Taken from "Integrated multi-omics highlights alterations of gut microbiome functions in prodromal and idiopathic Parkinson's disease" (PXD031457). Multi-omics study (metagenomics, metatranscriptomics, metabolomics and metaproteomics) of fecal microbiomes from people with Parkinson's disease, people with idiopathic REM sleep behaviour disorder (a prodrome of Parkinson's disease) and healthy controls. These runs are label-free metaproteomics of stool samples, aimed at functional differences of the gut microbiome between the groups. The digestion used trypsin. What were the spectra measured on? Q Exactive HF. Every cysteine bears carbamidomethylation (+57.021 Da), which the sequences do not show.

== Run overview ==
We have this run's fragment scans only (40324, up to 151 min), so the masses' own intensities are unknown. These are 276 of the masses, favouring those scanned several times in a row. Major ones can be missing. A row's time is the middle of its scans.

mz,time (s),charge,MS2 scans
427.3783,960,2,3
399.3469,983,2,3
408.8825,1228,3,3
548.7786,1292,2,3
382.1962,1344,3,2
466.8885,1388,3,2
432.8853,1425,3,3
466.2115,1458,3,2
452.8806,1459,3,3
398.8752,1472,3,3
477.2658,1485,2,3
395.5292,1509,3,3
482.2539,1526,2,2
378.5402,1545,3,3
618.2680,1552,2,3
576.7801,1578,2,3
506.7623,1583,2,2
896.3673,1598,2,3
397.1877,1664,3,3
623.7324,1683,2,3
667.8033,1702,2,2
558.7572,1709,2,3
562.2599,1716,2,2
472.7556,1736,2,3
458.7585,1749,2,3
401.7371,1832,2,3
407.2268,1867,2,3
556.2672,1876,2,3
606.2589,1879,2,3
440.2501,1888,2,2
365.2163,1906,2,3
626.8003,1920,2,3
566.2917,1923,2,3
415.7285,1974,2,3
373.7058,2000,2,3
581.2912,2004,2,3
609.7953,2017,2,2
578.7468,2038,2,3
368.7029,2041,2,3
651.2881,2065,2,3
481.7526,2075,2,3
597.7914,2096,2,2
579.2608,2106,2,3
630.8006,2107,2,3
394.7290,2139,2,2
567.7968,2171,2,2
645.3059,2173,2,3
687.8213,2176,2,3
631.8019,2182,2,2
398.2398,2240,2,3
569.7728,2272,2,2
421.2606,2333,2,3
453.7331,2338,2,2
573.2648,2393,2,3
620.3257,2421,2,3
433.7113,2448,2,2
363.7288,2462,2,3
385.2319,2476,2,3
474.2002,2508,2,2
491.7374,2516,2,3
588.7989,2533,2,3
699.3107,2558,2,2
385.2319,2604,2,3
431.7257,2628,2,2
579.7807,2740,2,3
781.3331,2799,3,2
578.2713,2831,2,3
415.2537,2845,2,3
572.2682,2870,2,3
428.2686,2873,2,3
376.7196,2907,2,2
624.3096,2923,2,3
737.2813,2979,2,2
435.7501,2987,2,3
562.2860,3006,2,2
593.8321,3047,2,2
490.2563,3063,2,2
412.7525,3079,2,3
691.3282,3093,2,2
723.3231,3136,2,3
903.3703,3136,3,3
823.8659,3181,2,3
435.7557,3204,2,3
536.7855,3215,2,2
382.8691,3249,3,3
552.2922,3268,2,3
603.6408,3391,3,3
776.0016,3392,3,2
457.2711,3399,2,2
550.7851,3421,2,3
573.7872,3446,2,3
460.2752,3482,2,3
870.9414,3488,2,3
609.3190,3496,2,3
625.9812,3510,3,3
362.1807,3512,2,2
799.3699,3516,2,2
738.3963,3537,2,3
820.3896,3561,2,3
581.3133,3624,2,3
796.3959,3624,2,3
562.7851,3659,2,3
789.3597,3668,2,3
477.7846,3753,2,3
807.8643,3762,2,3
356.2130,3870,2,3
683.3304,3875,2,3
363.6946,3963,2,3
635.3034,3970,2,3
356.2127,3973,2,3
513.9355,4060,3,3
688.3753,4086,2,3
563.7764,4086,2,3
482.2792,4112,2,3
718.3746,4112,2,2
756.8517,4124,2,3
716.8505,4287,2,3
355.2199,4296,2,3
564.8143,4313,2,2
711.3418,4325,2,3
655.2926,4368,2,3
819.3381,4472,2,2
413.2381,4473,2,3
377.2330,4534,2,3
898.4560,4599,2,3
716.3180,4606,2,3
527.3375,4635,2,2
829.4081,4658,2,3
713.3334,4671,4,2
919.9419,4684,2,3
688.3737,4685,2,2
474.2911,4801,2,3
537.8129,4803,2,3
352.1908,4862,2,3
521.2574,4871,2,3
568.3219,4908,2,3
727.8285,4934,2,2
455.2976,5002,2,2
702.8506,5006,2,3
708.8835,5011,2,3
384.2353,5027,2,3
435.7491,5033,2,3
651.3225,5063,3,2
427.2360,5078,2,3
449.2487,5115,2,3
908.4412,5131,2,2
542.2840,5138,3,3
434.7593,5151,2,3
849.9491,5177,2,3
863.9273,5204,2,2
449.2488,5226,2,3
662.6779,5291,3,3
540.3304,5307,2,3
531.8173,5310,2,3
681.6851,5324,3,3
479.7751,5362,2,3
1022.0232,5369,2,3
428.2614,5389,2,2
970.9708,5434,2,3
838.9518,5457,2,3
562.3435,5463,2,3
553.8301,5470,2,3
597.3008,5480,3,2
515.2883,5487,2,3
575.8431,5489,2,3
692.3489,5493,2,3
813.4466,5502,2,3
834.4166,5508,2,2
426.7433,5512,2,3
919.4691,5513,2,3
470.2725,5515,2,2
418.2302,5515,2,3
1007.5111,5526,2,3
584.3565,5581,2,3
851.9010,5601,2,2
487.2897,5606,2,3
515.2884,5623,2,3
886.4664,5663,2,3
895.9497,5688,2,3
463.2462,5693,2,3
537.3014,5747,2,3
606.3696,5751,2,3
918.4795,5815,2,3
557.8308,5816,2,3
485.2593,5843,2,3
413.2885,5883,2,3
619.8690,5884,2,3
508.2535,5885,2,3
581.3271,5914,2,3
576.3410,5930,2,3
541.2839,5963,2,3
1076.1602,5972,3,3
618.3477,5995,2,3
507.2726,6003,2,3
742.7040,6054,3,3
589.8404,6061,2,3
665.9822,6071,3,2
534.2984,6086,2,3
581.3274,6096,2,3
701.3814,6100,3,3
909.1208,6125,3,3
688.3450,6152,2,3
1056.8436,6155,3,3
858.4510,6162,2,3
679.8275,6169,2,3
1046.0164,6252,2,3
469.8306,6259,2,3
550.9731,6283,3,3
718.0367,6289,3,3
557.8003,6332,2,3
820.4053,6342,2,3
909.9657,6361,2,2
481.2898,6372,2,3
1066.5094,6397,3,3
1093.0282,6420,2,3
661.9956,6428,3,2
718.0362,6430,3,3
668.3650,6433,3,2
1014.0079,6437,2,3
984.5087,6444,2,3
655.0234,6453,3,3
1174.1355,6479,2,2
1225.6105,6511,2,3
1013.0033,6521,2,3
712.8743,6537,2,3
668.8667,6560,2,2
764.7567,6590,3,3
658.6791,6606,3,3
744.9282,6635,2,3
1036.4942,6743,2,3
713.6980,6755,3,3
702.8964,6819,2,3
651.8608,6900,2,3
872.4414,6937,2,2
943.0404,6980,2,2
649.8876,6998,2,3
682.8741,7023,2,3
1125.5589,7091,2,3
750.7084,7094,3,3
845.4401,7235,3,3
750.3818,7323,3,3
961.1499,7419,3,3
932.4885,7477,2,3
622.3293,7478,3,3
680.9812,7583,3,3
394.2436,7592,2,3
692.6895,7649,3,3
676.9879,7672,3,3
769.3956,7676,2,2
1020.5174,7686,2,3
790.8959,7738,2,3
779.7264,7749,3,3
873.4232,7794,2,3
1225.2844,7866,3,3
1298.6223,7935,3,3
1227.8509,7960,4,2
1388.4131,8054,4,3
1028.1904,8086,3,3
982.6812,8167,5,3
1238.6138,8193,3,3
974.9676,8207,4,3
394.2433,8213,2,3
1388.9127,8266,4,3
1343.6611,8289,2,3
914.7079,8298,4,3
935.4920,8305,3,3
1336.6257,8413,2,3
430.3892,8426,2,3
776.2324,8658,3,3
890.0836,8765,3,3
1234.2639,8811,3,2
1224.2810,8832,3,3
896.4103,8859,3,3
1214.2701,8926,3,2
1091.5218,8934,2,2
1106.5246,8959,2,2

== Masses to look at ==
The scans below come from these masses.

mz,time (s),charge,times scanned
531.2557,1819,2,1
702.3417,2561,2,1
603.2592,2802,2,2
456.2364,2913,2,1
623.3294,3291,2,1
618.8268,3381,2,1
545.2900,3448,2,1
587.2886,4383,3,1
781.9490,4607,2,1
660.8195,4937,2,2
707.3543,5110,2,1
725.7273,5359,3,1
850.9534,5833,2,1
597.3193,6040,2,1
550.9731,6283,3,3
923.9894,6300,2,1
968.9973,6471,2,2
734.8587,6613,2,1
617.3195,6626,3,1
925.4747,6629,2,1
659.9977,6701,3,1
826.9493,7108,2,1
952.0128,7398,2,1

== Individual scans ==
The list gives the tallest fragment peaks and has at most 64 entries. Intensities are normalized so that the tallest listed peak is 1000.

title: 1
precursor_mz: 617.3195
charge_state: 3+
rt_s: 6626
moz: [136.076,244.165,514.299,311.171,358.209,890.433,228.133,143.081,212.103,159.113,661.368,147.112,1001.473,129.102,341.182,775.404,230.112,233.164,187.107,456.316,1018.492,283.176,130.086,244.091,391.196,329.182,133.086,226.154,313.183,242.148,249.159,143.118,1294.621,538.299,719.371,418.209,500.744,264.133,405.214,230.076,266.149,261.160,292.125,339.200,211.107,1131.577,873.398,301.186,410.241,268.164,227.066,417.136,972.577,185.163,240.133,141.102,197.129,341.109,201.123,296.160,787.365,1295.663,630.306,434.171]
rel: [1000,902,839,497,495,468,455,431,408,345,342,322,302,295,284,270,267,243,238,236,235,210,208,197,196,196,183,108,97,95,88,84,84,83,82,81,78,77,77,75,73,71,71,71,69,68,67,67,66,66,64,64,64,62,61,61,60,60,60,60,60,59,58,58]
Assignment: AASVVQYLQDNFGVNPK
Probability correct: 99%
Not ruled out: none
Annotation: y1-H2O 129.102; y1-NH3 130.086; Imm-Y 136.076; b2 143.081; y1 147.112; int. SV-CO 159.113; int. SV 187.107; b3-H2O 212.103; y2-H2O 226.154; int. VQ 228.133; int. DN 230.076; b3 230.112; int. LQ 242.148; int. QD 244.091; y2 244.165; int. QY-CO 264.133; int. QY 292.125; a4 301.186; b4-H2O 311.171; b4 329.182; y3-NH3 341.182; y3 358.209; int. VQY 391.196; int. QYL 405.214; b5-H2O 410.241; int. NFGV 418.209; int. DNFG 434.171; y9-H2O(2+) 500.744; y5 514.299; b6-H2O 538.299; y6 661.368; b7 719.371; y7 775.404; y8-NH3 873.398; y8 890.433; y9-NH3 1001.473; y9 1018.492; y10 1131.577

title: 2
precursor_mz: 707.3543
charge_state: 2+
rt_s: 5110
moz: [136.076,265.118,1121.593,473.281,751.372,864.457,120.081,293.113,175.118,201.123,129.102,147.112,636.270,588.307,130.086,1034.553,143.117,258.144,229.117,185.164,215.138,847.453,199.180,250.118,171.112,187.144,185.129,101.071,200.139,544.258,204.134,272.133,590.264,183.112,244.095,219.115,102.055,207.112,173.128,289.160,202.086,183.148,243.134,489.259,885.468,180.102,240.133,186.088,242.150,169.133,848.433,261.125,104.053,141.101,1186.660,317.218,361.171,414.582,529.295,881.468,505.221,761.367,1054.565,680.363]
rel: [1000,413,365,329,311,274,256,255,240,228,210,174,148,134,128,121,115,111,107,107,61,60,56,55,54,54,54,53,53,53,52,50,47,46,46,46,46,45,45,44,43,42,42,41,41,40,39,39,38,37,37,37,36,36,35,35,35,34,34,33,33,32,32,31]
Assignment: YESGLLYDAINR
Probability correct: 99%
Not ruled out: none
Annotation: Imm-E 102.055; Imm-Y 136.076; int. GL-CO 143.117; int. GL 171.112; y1 175.118; int. AI 185.129; int. SGL-H2O 240.133; int. SGL 258.144; a2 265.118; y2-NH3 272.133; y2 289.160; b2 293.113; y4 473.281; y5 588.307; y6 751.372; y7 864.457; y9 1034.553; y10 1121.593

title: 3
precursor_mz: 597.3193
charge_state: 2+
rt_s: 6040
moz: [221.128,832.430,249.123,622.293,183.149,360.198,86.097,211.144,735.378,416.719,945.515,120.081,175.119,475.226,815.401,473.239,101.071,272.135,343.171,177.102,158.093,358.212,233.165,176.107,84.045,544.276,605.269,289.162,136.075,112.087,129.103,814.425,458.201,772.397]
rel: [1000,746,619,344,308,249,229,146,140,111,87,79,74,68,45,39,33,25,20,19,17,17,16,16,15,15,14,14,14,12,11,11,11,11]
Assignment: TFLPIFDANR
Probability correct: 99%
Not ruled out: none
Annotation: Imm-L/I 86.097; Imm-R-NH3 112.087; Imm-F 120.081; y1-NH3 158.093; y1 175.119; int. LP-CO 183.149; int. LP 211.144; a2 221.128; b2 249.123; y2-NH3 272.135; y2 289.162; y3-NH3 343.171; int. FLP 358.212; y3 360.198; y7(2+) 416.719; y4-NH3 458.201; int. PIFD 473.239; y4 475.226; int. PIFDA 544.276; y5-NH3 605.269; y5 622.293; y6 735.378; y7-H2O 814.425; y7-NH3 815.401; y7 832.430; y8 945.515

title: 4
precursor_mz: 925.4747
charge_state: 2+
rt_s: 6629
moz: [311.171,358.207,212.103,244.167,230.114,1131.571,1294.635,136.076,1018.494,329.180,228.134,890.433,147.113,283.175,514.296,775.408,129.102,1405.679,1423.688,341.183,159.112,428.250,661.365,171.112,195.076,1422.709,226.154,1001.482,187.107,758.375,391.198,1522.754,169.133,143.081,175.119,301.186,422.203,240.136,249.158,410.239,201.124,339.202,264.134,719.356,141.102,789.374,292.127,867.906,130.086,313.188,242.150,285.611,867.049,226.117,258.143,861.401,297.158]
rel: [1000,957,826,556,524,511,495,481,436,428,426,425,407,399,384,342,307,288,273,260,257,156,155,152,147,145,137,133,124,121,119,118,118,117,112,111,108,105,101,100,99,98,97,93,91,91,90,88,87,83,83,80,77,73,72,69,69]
Same neutral mass as scan 1, at another charge and at about the same time. Shared peaks include that scan's y2, y3, y5, y6, y7, y8, y9 and y10.
Assignment: AASVVQYLQDNFGVNPK
Probability correct: 99%
Not ruled out: none
Annotation: y1-H2O 129.102; y1-NH3 130.086; Imm-Y 136.076; b2 143.081; y1 147.113; int. SV-CO 159.112; int. SV 187.107; b3-H2O 212.103; y2-H2O 226.154; int. VQ 228.134; b3 230.114; int. ASV-H2O 240.136; int. LQ 242.150; y2 244.167; int. ASV 258.143; int. QY-CO 264.134; int. QY 292.127; a4 301.186; b4-H2O 311.171; b4 329.180; y3-NH3 341.183; y3 358.207; int. VQY 391.198; b5-H2O 410.239; b5 428.250; y5 514.296; y6 661.365; y7-NH3 758.375; y7 775.408; y8 890.433; y9 1018.494; y10 1131.571; y11 1294.635; y12-NH3 1405.679; y12 1422.709

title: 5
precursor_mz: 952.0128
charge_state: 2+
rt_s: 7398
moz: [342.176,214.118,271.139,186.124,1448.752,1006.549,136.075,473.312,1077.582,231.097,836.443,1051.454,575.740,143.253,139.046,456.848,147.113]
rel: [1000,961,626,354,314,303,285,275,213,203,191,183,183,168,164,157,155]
Assignment: NVGAILEEAGLTFDNVIK
Probability correct: 99%
Not ruled out: none
Annotation: y1 147.113; a2 186.124; b2 214.118; b3 271.139; b4 342.176; y4 473.312; y7 836.443; y9 1006.549; y10 1077.582; y13 1448.752

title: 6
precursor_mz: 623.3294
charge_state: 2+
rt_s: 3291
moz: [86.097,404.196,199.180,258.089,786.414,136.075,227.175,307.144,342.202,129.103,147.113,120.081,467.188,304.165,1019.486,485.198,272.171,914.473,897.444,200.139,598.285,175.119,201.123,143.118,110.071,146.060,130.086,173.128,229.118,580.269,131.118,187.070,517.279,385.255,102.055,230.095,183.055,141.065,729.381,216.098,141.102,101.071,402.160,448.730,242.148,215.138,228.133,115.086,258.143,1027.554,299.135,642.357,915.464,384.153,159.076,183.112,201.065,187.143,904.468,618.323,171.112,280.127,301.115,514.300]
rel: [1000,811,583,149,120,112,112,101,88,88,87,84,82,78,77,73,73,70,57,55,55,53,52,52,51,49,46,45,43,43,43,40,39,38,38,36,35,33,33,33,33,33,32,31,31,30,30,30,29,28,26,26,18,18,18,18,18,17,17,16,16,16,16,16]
Assignment: LIDANTTIPCK
Probability correct: 99%
Not ruled out: none
Annotation: Imm-L/I 86.097; y1-H2O 129.103; y1-NH3 130.086; y1 147.113; int. DA-CO 159.076; int. DA 187.070; int. TI-CO 187.143; a2 199.180; int. ID-CO 201.123; int. TI 215.138; int. NT 216.098; b2 227.175; int. ID 229.118; int. PC-CO 230.095; int. PC 258.089; int. DAN 301.115; y2 307.144; b3 342.202; int. DANT 402.160; y3 404.196; y4 517.279; y5 618.323; b7 729.381; y9 1019.486

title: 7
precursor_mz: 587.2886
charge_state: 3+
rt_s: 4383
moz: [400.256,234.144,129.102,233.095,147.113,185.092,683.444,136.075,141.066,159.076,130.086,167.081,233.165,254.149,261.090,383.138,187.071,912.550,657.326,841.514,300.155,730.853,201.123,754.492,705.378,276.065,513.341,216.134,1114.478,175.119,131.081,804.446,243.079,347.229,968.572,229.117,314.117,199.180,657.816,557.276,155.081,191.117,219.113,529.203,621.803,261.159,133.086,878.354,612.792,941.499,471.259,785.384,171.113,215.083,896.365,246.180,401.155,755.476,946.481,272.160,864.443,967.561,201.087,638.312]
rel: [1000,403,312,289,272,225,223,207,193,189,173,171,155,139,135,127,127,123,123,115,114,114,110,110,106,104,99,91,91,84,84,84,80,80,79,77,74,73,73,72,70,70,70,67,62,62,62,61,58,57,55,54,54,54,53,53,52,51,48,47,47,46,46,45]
Assignment: not identified

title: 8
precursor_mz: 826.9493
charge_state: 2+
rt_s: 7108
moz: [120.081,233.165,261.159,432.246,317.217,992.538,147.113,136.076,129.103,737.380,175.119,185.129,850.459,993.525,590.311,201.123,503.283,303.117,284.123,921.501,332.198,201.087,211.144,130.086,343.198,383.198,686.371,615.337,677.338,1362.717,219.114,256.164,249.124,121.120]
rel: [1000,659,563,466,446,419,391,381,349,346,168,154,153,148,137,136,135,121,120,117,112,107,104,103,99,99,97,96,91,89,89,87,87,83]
Assignment: LFAETVAAIFSAN(deam)GIK
Probability correct: 99%
Not ruled out: none
Annotation: Imm-F 120.081; y1-H2O 129.103; y1-NH3 130.086; y1 147.113; int. AI 185.129; int. AE 201.087; int. TV 201.123; int. FA 219.114; a2 233.165; int. AAI 256.164; b2 261.159; y3 317.217; b3 332.198; int. TVAA 343.198; y4 432.246; y5 503.283; y6 590.311; y7 737.380; y8 850.459; y9 921.501; y10 992.538; y10+i 993.525

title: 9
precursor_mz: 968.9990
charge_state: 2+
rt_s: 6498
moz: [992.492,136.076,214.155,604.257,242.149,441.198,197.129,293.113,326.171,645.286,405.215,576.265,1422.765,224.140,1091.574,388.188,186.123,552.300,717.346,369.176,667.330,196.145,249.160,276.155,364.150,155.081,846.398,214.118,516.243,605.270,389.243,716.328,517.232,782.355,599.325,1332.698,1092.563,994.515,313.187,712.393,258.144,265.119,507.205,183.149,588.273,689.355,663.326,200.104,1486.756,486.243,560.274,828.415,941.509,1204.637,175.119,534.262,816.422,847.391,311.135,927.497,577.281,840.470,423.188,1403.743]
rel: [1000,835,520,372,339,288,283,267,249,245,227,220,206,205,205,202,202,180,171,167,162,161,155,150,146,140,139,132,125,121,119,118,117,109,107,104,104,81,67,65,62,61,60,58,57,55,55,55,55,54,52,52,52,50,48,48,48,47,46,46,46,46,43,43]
Assignment: QLYEAGALVPLDDYIEK
Probability correct: 99%
Not ruled out: none
Annotation: Imm-Y 136.076; int. VP 197.129; int. AGA 200.104; a2 214.155; b2-H2O 224.140; b2 242.149; y2-H2O 258.144; int. YE-CO 265.119; y2 276.155; int. YE 293.113; int. AGAL 313.187; int. PLD 326.171; int. YEA 364.150; b3-NH3 388.188; y3 389.243; b3 405.215; int. PLDD 441.198; int. LDDY 507.205; b4-H2O 516.243; b4-NH3 517.232; b4 534.262; y4 552.300; b5-NH3 588.273; int. PLDDY 604.257; int. PLDDY+i 605.270; b6-NH3 645.286; y5 667.330; b7-NH3 716.328; int. PLDDYI 717.346; y6 782.355; b8-H2O 828.415; b9-H2O 927.497; y8 992.492; y9 1091.574; y9+i 1092.563; y10 1204.637; y12 1332.698; y13 1403.743

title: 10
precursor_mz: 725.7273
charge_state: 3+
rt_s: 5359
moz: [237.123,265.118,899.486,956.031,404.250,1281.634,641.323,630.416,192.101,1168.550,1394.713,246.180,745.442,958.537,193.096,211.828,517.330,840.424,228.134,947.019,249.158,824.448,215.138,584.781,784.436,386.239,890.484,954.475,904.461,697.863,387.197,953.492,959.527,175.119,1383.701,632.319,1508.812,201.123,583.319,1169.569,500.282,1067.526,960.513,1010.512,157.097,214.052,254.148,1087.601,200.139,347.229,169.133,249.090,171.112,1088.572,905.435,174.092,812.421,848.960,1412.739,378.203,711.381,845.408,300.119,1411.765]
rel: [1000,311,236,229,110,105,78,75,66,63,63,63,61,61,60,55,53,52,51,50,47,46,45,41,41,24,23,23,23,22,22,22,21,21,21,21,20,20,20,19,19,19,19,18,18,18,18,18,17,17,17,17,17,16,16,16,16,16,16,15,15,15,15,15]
Assignment: TYITERPVQEGGVDLLGTVK
Probability correct: 99%
Not ruled out: none
Annotation: int. GV 157.097; int. LG 171.112; int. VQ-CO 200.139; int. TV 201.123; int. IT 215.138; int. VQ 228.134; a2 237.123; y2 246.180; b2 265.118; y3 347.229; b3 378.203; y4-H2O 386.239; int. TER 387.197; y4 404.250; int. ITER 500.282; y5 517.330; y6 630.416; y7 745.442; y15(2+) 784.436; y16(2+) 848.960; y17-H2O(2+) 890.484; y17(2+) 899.486; y18-H2O(2+) 947.019; y18(2+) 956.031; y10 958.537; y10+i 959.527; b8 960.513; y11 1087.601; b9 1088.572; y14 1411.765

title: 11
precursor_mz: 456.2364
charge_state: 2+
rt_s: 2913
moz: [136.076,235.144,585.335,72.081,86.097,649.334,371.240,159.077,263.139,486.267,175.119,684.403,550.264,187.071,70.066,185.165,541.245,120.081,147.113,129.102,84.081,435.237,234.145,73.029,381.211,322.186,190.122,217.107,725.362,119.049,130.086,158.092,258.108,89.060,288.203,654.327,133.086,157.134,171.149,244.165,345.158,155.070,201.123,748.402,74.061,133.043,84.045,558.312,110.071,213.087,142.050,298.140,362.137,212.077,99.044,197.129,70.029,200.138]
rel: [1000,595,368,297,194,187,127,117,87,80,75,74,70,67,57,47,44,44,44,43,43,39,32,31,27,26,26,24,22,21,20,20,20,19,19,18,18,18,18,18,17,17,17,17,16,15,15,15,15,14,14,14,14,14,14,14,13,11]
Assignment: YVVDM(ox)IR
Probability correct: 99%
Not ruled out: none
Annotation: Imm-V 72.081; Imm-L/I 86.097; Imm-Y 136.076; y1-NH3 158.092; y1 175.119; a2 235.144; b2 263.139; y2 288.203; int. VDM(ox) 362.137; y3-CH4SO 371.240; y3 435.237; y4-CH4SO 486.267; y4 550.264; y5-CH4SO 585.335; y5 649.334; y6-CH4SO 684.403; y6 748.402

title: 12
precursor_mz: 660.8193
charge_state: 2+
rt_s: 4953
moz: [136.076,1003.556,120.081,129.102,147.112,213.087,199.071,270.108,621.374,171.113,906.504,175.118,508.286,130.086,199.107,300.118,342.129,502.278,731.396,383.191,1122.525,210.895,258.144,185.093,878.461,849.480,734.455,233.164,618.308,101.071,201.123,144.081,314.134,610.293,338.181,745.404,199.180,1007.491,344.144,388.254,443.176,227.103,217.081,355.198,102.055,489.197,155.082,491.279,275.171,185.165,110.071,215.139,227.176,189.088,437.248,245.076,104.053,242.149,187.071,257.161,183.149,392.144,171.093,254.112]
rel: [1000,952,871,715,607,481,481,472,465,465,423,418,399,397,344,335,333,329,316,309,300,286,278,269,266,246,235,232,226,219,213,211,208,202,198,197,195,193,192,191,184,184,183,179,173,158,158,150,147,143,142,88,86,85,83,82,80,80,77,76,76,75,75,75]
Assignment: TPDEFLDDLQK
Probability correct: 99%
Not ruled out: none
Annotation: Imm-Q 101.071; Imm-E 102.055; Imm-F 120.081; y1-H2O 129.102; y1-NH3 130.086; y1 147.112; a2 171.113; b2 199.107; y2-H2O 257.161; y2-NH3 258.144; y2 275.171; b3 314.134; int. PDE 342.129; int. LDD 344.144; y3 388.254; int. DEF 392.144; b4 443.176; int. PDEF 489.197; y10(2+) 610.293; y5 618.308; y6 731.396; y7 878.461; y9 1122.525

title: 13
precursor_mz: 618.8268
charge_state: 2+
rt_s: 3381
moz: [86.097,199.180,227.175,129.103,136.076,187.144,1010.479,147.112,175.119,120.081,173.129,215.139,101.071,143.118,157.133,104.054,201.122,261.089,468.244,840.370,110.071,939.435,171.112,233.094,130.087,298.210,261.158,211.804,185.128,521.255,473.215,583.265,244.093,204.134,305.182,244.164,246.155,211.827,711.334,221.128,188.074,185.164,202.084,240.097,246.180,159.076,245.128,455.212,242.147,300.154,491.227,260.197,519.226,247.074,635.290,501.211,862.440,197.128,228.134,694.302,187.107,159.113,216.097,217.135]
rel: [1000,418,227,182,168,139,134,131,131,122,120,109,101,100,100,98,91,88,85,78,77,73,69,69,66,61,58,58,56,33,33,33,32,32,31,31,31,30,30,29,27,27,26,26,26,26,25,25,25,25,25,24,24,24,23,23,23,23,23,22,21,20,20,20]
Assignment: LIAVEQDYTGK
Probability correct: 99%
Not ruled out: none
Annotation: Imm-L/I 86.097; Imm-Q 101.071; y1-H2O 129.103; y1-NH3 130.087; Imm-Y 136.076; int. AV-CO 143.118; y1 147.112; int. IA-CO 157.133; int. TG 159.076; int. AV 171.112; int. IA 185.128; y2-NH3 187.107; a2 199.180; y2 204.134; int. QD-CO 216.097; b2 227.175; int. QD 244.093; b3 298.210; int. AVE 300.154; y3 305.182; y4 468.244; y5 583.265; y6-NH3 694.302; y6 711.334; y7 840.370; y8 939.435; y9 1010.479

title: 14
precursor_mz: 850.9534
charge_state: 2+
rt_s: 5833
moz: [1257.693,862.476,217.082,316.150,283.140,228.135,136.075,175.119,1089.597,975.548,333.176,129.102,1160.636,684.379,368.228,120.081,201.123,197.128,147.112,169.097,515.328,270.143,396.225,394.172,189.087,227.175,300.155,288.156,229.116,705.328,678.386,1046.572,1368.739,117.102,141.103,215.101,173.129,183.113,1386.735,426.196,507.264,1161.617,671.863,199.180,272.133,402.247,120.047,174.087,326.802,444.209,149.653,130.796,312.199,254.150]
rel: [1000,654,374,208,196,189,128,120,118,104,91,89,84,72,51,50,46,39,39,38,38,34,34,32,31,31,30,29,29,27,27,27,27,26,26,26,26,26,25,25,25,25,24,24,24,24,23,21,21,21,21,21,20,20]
Assignment: TDVQPANLPSYLLNR
Probability correct: 99%
Not ruled out: none
Annotation: Imm-Y 136.075; int. PA-CO 141.103; int. PA 169.097; y1 175.119; a2 189.087; int. LL-CO 199.180; int. DV 215.101; b2 217.082; int. LL 227.175; int. VQ 228.135; y2-NH3 272.133; int. PAN 283.140; a3 288.156; b3 316.150; int. VQPA 396.225; y3 402.247; b4-H2O 426.196; b4 444.209; y4 515.328; y5 678.386; y12-H2O(2+) 684.379; y7 862.476; y8 975.548; y9 1089.597; y10 1160.636; y11 1257.693; y12-NH3 1368.739

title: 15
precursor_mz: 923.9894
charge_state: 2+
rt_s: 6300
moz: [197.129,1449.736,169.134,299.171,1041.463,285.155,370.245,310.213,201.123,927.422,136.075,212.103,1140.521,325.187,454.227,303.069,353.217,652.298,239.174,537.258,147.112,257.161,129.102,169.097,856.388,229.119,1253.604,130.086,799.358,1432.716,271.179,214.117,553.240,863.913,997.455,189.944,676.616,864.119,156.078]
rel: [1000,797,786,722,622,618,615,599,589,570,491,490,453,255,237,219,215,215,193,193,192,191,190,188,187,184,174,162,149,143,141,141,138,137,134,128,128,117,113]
Assignment: LAGGVPVIVNAGFDQDFK
Probability correct: 99%
Not ruled out: none
Annotation: y1-H2O 129.102; y1-NH3 130.086; y1 147.112; int. GGV 214.117; a4 271.179; int. VNA 285.155; b4 299.171; int. PVI 310.213; int. GVPV 353.217; y4 537.258; y5 652.298; y6 799.358; y7 856.388; y8 927.422; y9 1041.463; y10 1140.521; y11 1253.604; y13-NH3 1432.716; y13 1449.736

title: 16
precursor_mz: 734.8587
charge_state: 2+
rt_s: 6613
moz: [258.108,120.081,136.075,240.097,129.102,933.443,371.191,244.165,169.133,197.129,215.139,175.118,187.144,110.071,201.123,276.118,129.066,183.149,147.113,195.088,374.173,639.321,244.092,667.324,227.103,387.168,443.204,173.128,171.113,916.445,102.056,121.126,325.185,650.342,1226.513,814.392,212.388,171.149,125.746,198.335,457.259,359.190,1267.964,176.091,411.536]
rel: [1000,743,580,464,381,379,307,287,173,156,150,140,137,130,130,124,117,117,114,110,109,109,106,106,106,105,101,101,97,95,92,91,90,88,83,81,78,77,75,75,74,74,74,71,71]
Assignment: unidentified

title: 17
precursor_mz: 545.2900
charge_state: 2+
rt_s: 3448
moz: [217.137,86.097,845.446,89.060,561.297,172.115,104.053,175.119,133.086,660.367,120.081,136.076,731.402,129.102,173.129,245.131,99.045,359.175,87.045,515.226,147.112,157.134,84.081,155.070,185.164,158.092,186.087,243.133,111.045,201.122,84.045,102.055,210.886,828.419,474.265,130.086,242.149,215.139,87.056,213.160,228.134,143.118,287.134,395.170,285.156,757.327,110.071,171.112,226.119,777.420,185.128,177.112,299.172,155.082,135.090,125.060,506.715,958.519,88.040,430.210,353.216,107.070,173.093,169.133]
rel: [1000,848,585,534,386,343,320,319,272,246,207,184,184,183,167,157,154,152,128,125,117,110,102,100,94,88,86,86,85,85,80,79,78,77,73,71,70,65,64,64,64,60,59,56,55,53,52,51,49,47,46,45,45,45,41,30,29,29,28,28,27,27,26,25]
Assignment: MINAVSGIER
Probability correct: 99%
Not ruled out: none
Annotation: Imm-E-H2O 84.045; Imm-L/I 86.097; Imm-N 87.056; Imm-E 102.055; Imm-M 104.053; int. AV-CO 143.118; y1-NH3 158.092; int. AV 171.112; y1 175.119; int. NA 186.087; int. IE-CO 215.139; a2 217.137; int. IN 228.134; int. IE 243.133; b2 245.131; int. NAV 285.156; y2-NH3 287.134; int. INA 299.172; b3 359.175; b4 430.210; y4 474.265; y5 561.297; y6 660.367; y7 731.402; y8-NH3 828.419; y8 845.446; y9 958.519

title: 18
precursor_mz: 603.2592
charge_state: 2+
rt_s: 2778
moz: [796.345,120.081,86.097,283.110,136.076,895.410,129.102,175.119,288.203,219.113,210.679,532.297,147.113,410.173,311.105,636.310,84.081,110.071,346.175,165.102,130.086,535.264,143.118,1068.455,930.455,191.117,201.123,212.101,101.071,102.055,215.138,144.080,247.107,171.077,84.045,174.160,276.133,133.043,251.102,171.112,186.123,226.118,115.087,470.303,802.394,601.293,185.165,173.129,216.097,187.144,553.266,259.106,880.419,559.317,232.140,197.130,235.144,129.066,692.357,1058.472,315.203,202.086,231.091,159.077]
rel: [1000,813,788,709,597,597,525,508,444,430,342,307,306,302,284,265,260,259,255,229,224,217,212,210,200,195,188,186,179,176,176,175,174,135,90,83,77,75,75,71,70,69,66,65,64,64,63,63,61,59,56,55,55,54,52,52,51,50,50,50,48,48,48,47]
Assignment: M(ox)YVCTSCLR
Probability correct: 99%
Not ruled out: none
Annotation: Imm-L/I 86.097; Imm-C(cam) 133.043; Imm-Y 136.076; y1 175.119; b2-CH4SO 247.107; a2 283.110; y2 288.203; b2 311.105; b3-CH4SO 346.175; b3 410.173; y4 535.264; y5 636.310; y6 796.345; y7 895.410; y8 1058.472

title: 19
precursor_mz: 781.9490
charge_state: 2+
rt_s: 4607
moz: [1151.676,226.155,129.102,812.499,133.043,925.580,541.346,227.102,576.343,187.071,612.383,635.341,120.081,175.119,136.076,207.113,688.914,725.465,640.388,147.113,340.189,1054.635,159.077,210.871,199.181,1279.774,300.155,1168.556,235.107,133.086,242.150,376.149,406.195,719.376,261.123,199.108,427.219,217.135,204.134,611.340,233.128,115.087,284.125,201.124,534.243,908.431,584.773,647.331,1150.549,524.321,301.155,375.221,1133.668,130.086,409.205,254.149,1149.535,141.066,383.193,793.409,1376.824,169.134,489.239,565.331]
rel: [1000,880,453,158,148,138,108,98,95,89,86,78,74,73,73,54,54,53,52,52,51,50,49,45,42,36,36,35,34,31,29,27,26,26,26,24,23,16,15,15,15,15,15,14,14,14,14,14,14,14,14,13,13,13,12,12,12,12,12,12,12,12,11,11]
Assignment: GEPKPELSLAPVAVR
Probability correct: 99%
Not ruled out: none
Annotation: a2 159.077; y1 175.119; b2 187.071; int. EP-CO 199.108; int. LS 201.124; int. PK 226.155; int. EP 227.102; b3 284.125; int. PEL 340.189; int. PELS 427.219; y5-NH3 524.321; y5 541.346; int. PKPEL 565.331; y11(2+) 576.343; int. PELSLA 611.340; y6 612.383; y12(2+) 640.388; y13(2+) 688.914; y7 725.465; y8 812.499; y9 925.580; y10 1054.635; y11-H2O 1133.668; y11 1151.676; y12 1279.774; y13 1376.824

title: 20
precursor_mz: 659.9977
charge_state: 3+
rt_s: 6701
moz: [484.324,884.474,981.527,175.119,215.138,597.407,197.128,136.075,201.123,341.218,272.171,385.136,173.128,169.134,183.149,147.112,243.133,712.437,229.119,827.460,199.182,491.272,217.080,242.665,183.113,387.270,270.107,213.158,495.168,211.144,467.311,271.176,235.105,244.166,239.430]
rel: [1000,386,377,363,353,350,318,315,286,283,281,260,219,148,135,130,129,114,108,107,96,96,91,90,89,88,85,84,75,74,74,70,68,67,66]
Assignment: ELLSEYDFPGDDIPVIR
Probability correct: 99%
Not ruled out: none
Annotation: Imm-Y 136.075; int. PV-CO 169.134; int. LS-CO 173.128; y1 175.119; int. LS-H2O 183.113; int. IP-CO 183.149; int. PV 197.128; int. LS 201.123; int. IP 211.144; int. VI 213.158; a2 215.138; int. SE 217.080; int. DI 229.119; y4(2+) 242.665; b2 243.133; int. PGD 270.107; y2-NH3 271.176; int. PGDD 385.136; y3 387.270; y4 484.324; y9(2+) 491.272; int. SEYD 495.168; y5 597.407; y6 712.437; y7 827.460; y8 884.474; y9 981.527

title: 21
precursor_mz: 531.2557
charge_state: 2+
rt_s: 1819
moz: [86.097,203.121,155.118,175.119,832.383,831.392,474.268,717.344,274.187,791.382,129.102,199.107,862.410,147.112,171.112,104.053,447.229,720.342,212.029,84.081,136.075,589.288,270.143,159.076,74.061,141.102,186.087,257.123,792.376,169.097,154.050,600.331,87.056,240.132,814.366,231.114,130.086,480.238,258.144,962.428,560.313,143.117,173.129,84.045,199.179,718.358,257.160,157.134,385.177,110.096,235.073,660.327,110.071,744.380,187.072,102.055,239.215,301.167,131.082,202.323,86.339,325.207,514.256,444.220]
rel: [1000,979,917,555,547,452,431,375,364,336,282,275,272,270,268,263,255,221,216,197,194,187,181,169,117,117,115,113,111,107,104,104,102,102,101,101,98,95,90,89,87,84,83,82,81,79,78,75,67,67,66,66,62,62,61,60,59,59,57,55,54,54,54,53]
Assignment: VMNGADAEVR
Probability correct: 99%
Not ruled out: none
Annotation: Imm-E-H2O 84.045; Imm-N 87.056; Imm-E 102.055; Imm-M 104.053; y1 175.119; a2 203.121; b2 231.114; y2-NH3 257.160; y2 274.187; y4 474.268; y5 589.288; y6 660.327; y7 717.344; y7+i 718.358; y8-NH3 814.366; y8 831.392; y9 962.428

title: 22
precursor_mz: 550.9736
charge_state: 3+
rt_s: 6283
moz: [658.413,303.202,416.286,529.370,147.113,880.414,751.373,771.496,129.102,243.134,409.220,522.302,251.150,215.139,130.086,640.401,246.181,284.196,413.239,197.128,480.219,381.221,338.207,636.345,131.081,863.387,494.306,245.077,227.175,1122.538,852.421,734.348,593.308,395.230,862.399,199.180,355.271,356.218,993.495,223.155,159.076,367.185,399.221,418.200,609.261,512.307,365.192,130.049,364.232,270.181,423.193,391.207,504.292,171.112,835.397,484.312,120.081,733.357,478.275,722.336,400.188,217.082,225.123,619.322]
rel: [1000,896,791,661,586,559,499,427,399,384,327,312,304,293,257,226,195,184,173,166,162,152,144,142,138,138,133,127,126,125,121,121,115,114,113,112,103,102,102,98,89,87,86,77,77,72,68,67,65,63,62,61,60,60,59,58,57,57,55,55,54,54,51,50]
Assignment: GTLHLNDELEILGVK
Probability correct: 99%
Not ruled out: none
Annotation: y1-H2O 129.102; y1-NH3 130.086; a2 131.081; y1 147.113; b2 159.076; int. LG 171.112; int. TL-H2O 197.128; int. IL-CO 199.180; int. TL 215.139; int. DE-CO 217.082; int. LH-CO 223.155; int. EL-H2O 225.123; int. IL 227.175; int. EL 243.134; int. DE 245.077; y2 246.181; int. LH 251.150; int. LGV 270.181; int. ILG 284.196; y3 303.202; int. LEI-H2O 338.207; int. LEI 356.218; int. LHL 364.232; int. HLN 365.192; b7-H2O(2+) 367.185; a4 381.221; b4-H2O 391.207; b4 409.220; int. EILG 413.239; y4 416.286; int. LHLN 478.275; int. HLND 480.219; a5 494.306; b5-H2O 504.292; b5 522.302; y5 529.370; b6-NH3 619.322; b6 636.345; y6-H2O 640.401; y6 658.413; b7-H2O 733.357; b7-NH3 734.348; b7 751.373; y7 771.496; a8 852.421; b8-H2O 862.399; b8-NH3 863.387; b8 880.414; b9 993.495; b10 1122.538

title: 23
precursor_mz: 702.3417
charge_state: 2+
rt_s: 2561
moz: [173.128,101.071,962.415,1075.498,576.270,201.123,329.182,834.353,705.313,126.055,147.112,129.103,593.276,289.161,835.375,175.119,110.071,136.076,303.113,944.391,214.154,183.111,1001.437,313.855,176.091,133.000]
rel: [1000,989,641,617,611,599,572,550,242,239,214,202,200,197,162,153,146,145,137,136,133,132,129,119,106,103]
Assignment: SLQIQEEGTENR
Probability correct: 99%
Not ruled out: none
Annotation: Imm-Q 101.071; a2 173.128; y1 175.119; b2-H2O 183.111; b2 201.123; y2 289.161; b3 329.182; y5 576.270; y10-H2O(2+) 593.276; y6 705.313; y7 834.353; y8 962.415; y9 1075.498

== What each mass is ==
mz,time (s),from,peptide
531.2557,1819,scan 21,VMNGADAEVR
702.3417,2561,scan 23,SLQIQEEGTENR
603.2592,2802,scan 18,M(ox)YVCTSCLR
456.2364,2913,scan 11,YVVDM(ox)IR
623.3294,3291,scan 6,LIDANTTIPCK
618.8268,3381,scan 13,LIAVEQDYTGK
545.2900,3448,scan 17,MINAVSGIER
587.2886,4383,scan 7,unassigned
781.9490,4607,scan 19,GEPKPELSLAPVAVR
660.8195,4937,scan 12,TPDEFLDDLQK
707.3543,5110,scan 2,YESGLLYDAINR
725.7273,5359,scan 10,TYITERPVQEGGVDLLGTVK
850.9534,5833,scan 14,TDVQPANLPSYLLNR
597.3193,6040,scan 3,TFLPIFDANR
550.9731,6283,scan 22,GTLHLNDELEILGVK
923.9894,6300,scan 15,LAGGVPVIVNAGFDQDFK
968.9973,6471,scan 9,QLYEAGALVPLDDYIEK
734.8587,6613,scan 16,unassigned
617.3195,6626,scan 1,AASVVQYLQDNFGVNPK
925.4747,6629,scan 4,AASVVQYLQDNFGVNPK
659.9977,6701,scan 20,ELLSEYDFPGDDIPVIR
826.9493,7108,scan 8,LFAETVAAIFSAN(deam)GIK
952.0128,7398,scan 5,NVGAILEEAGLTFDNVIK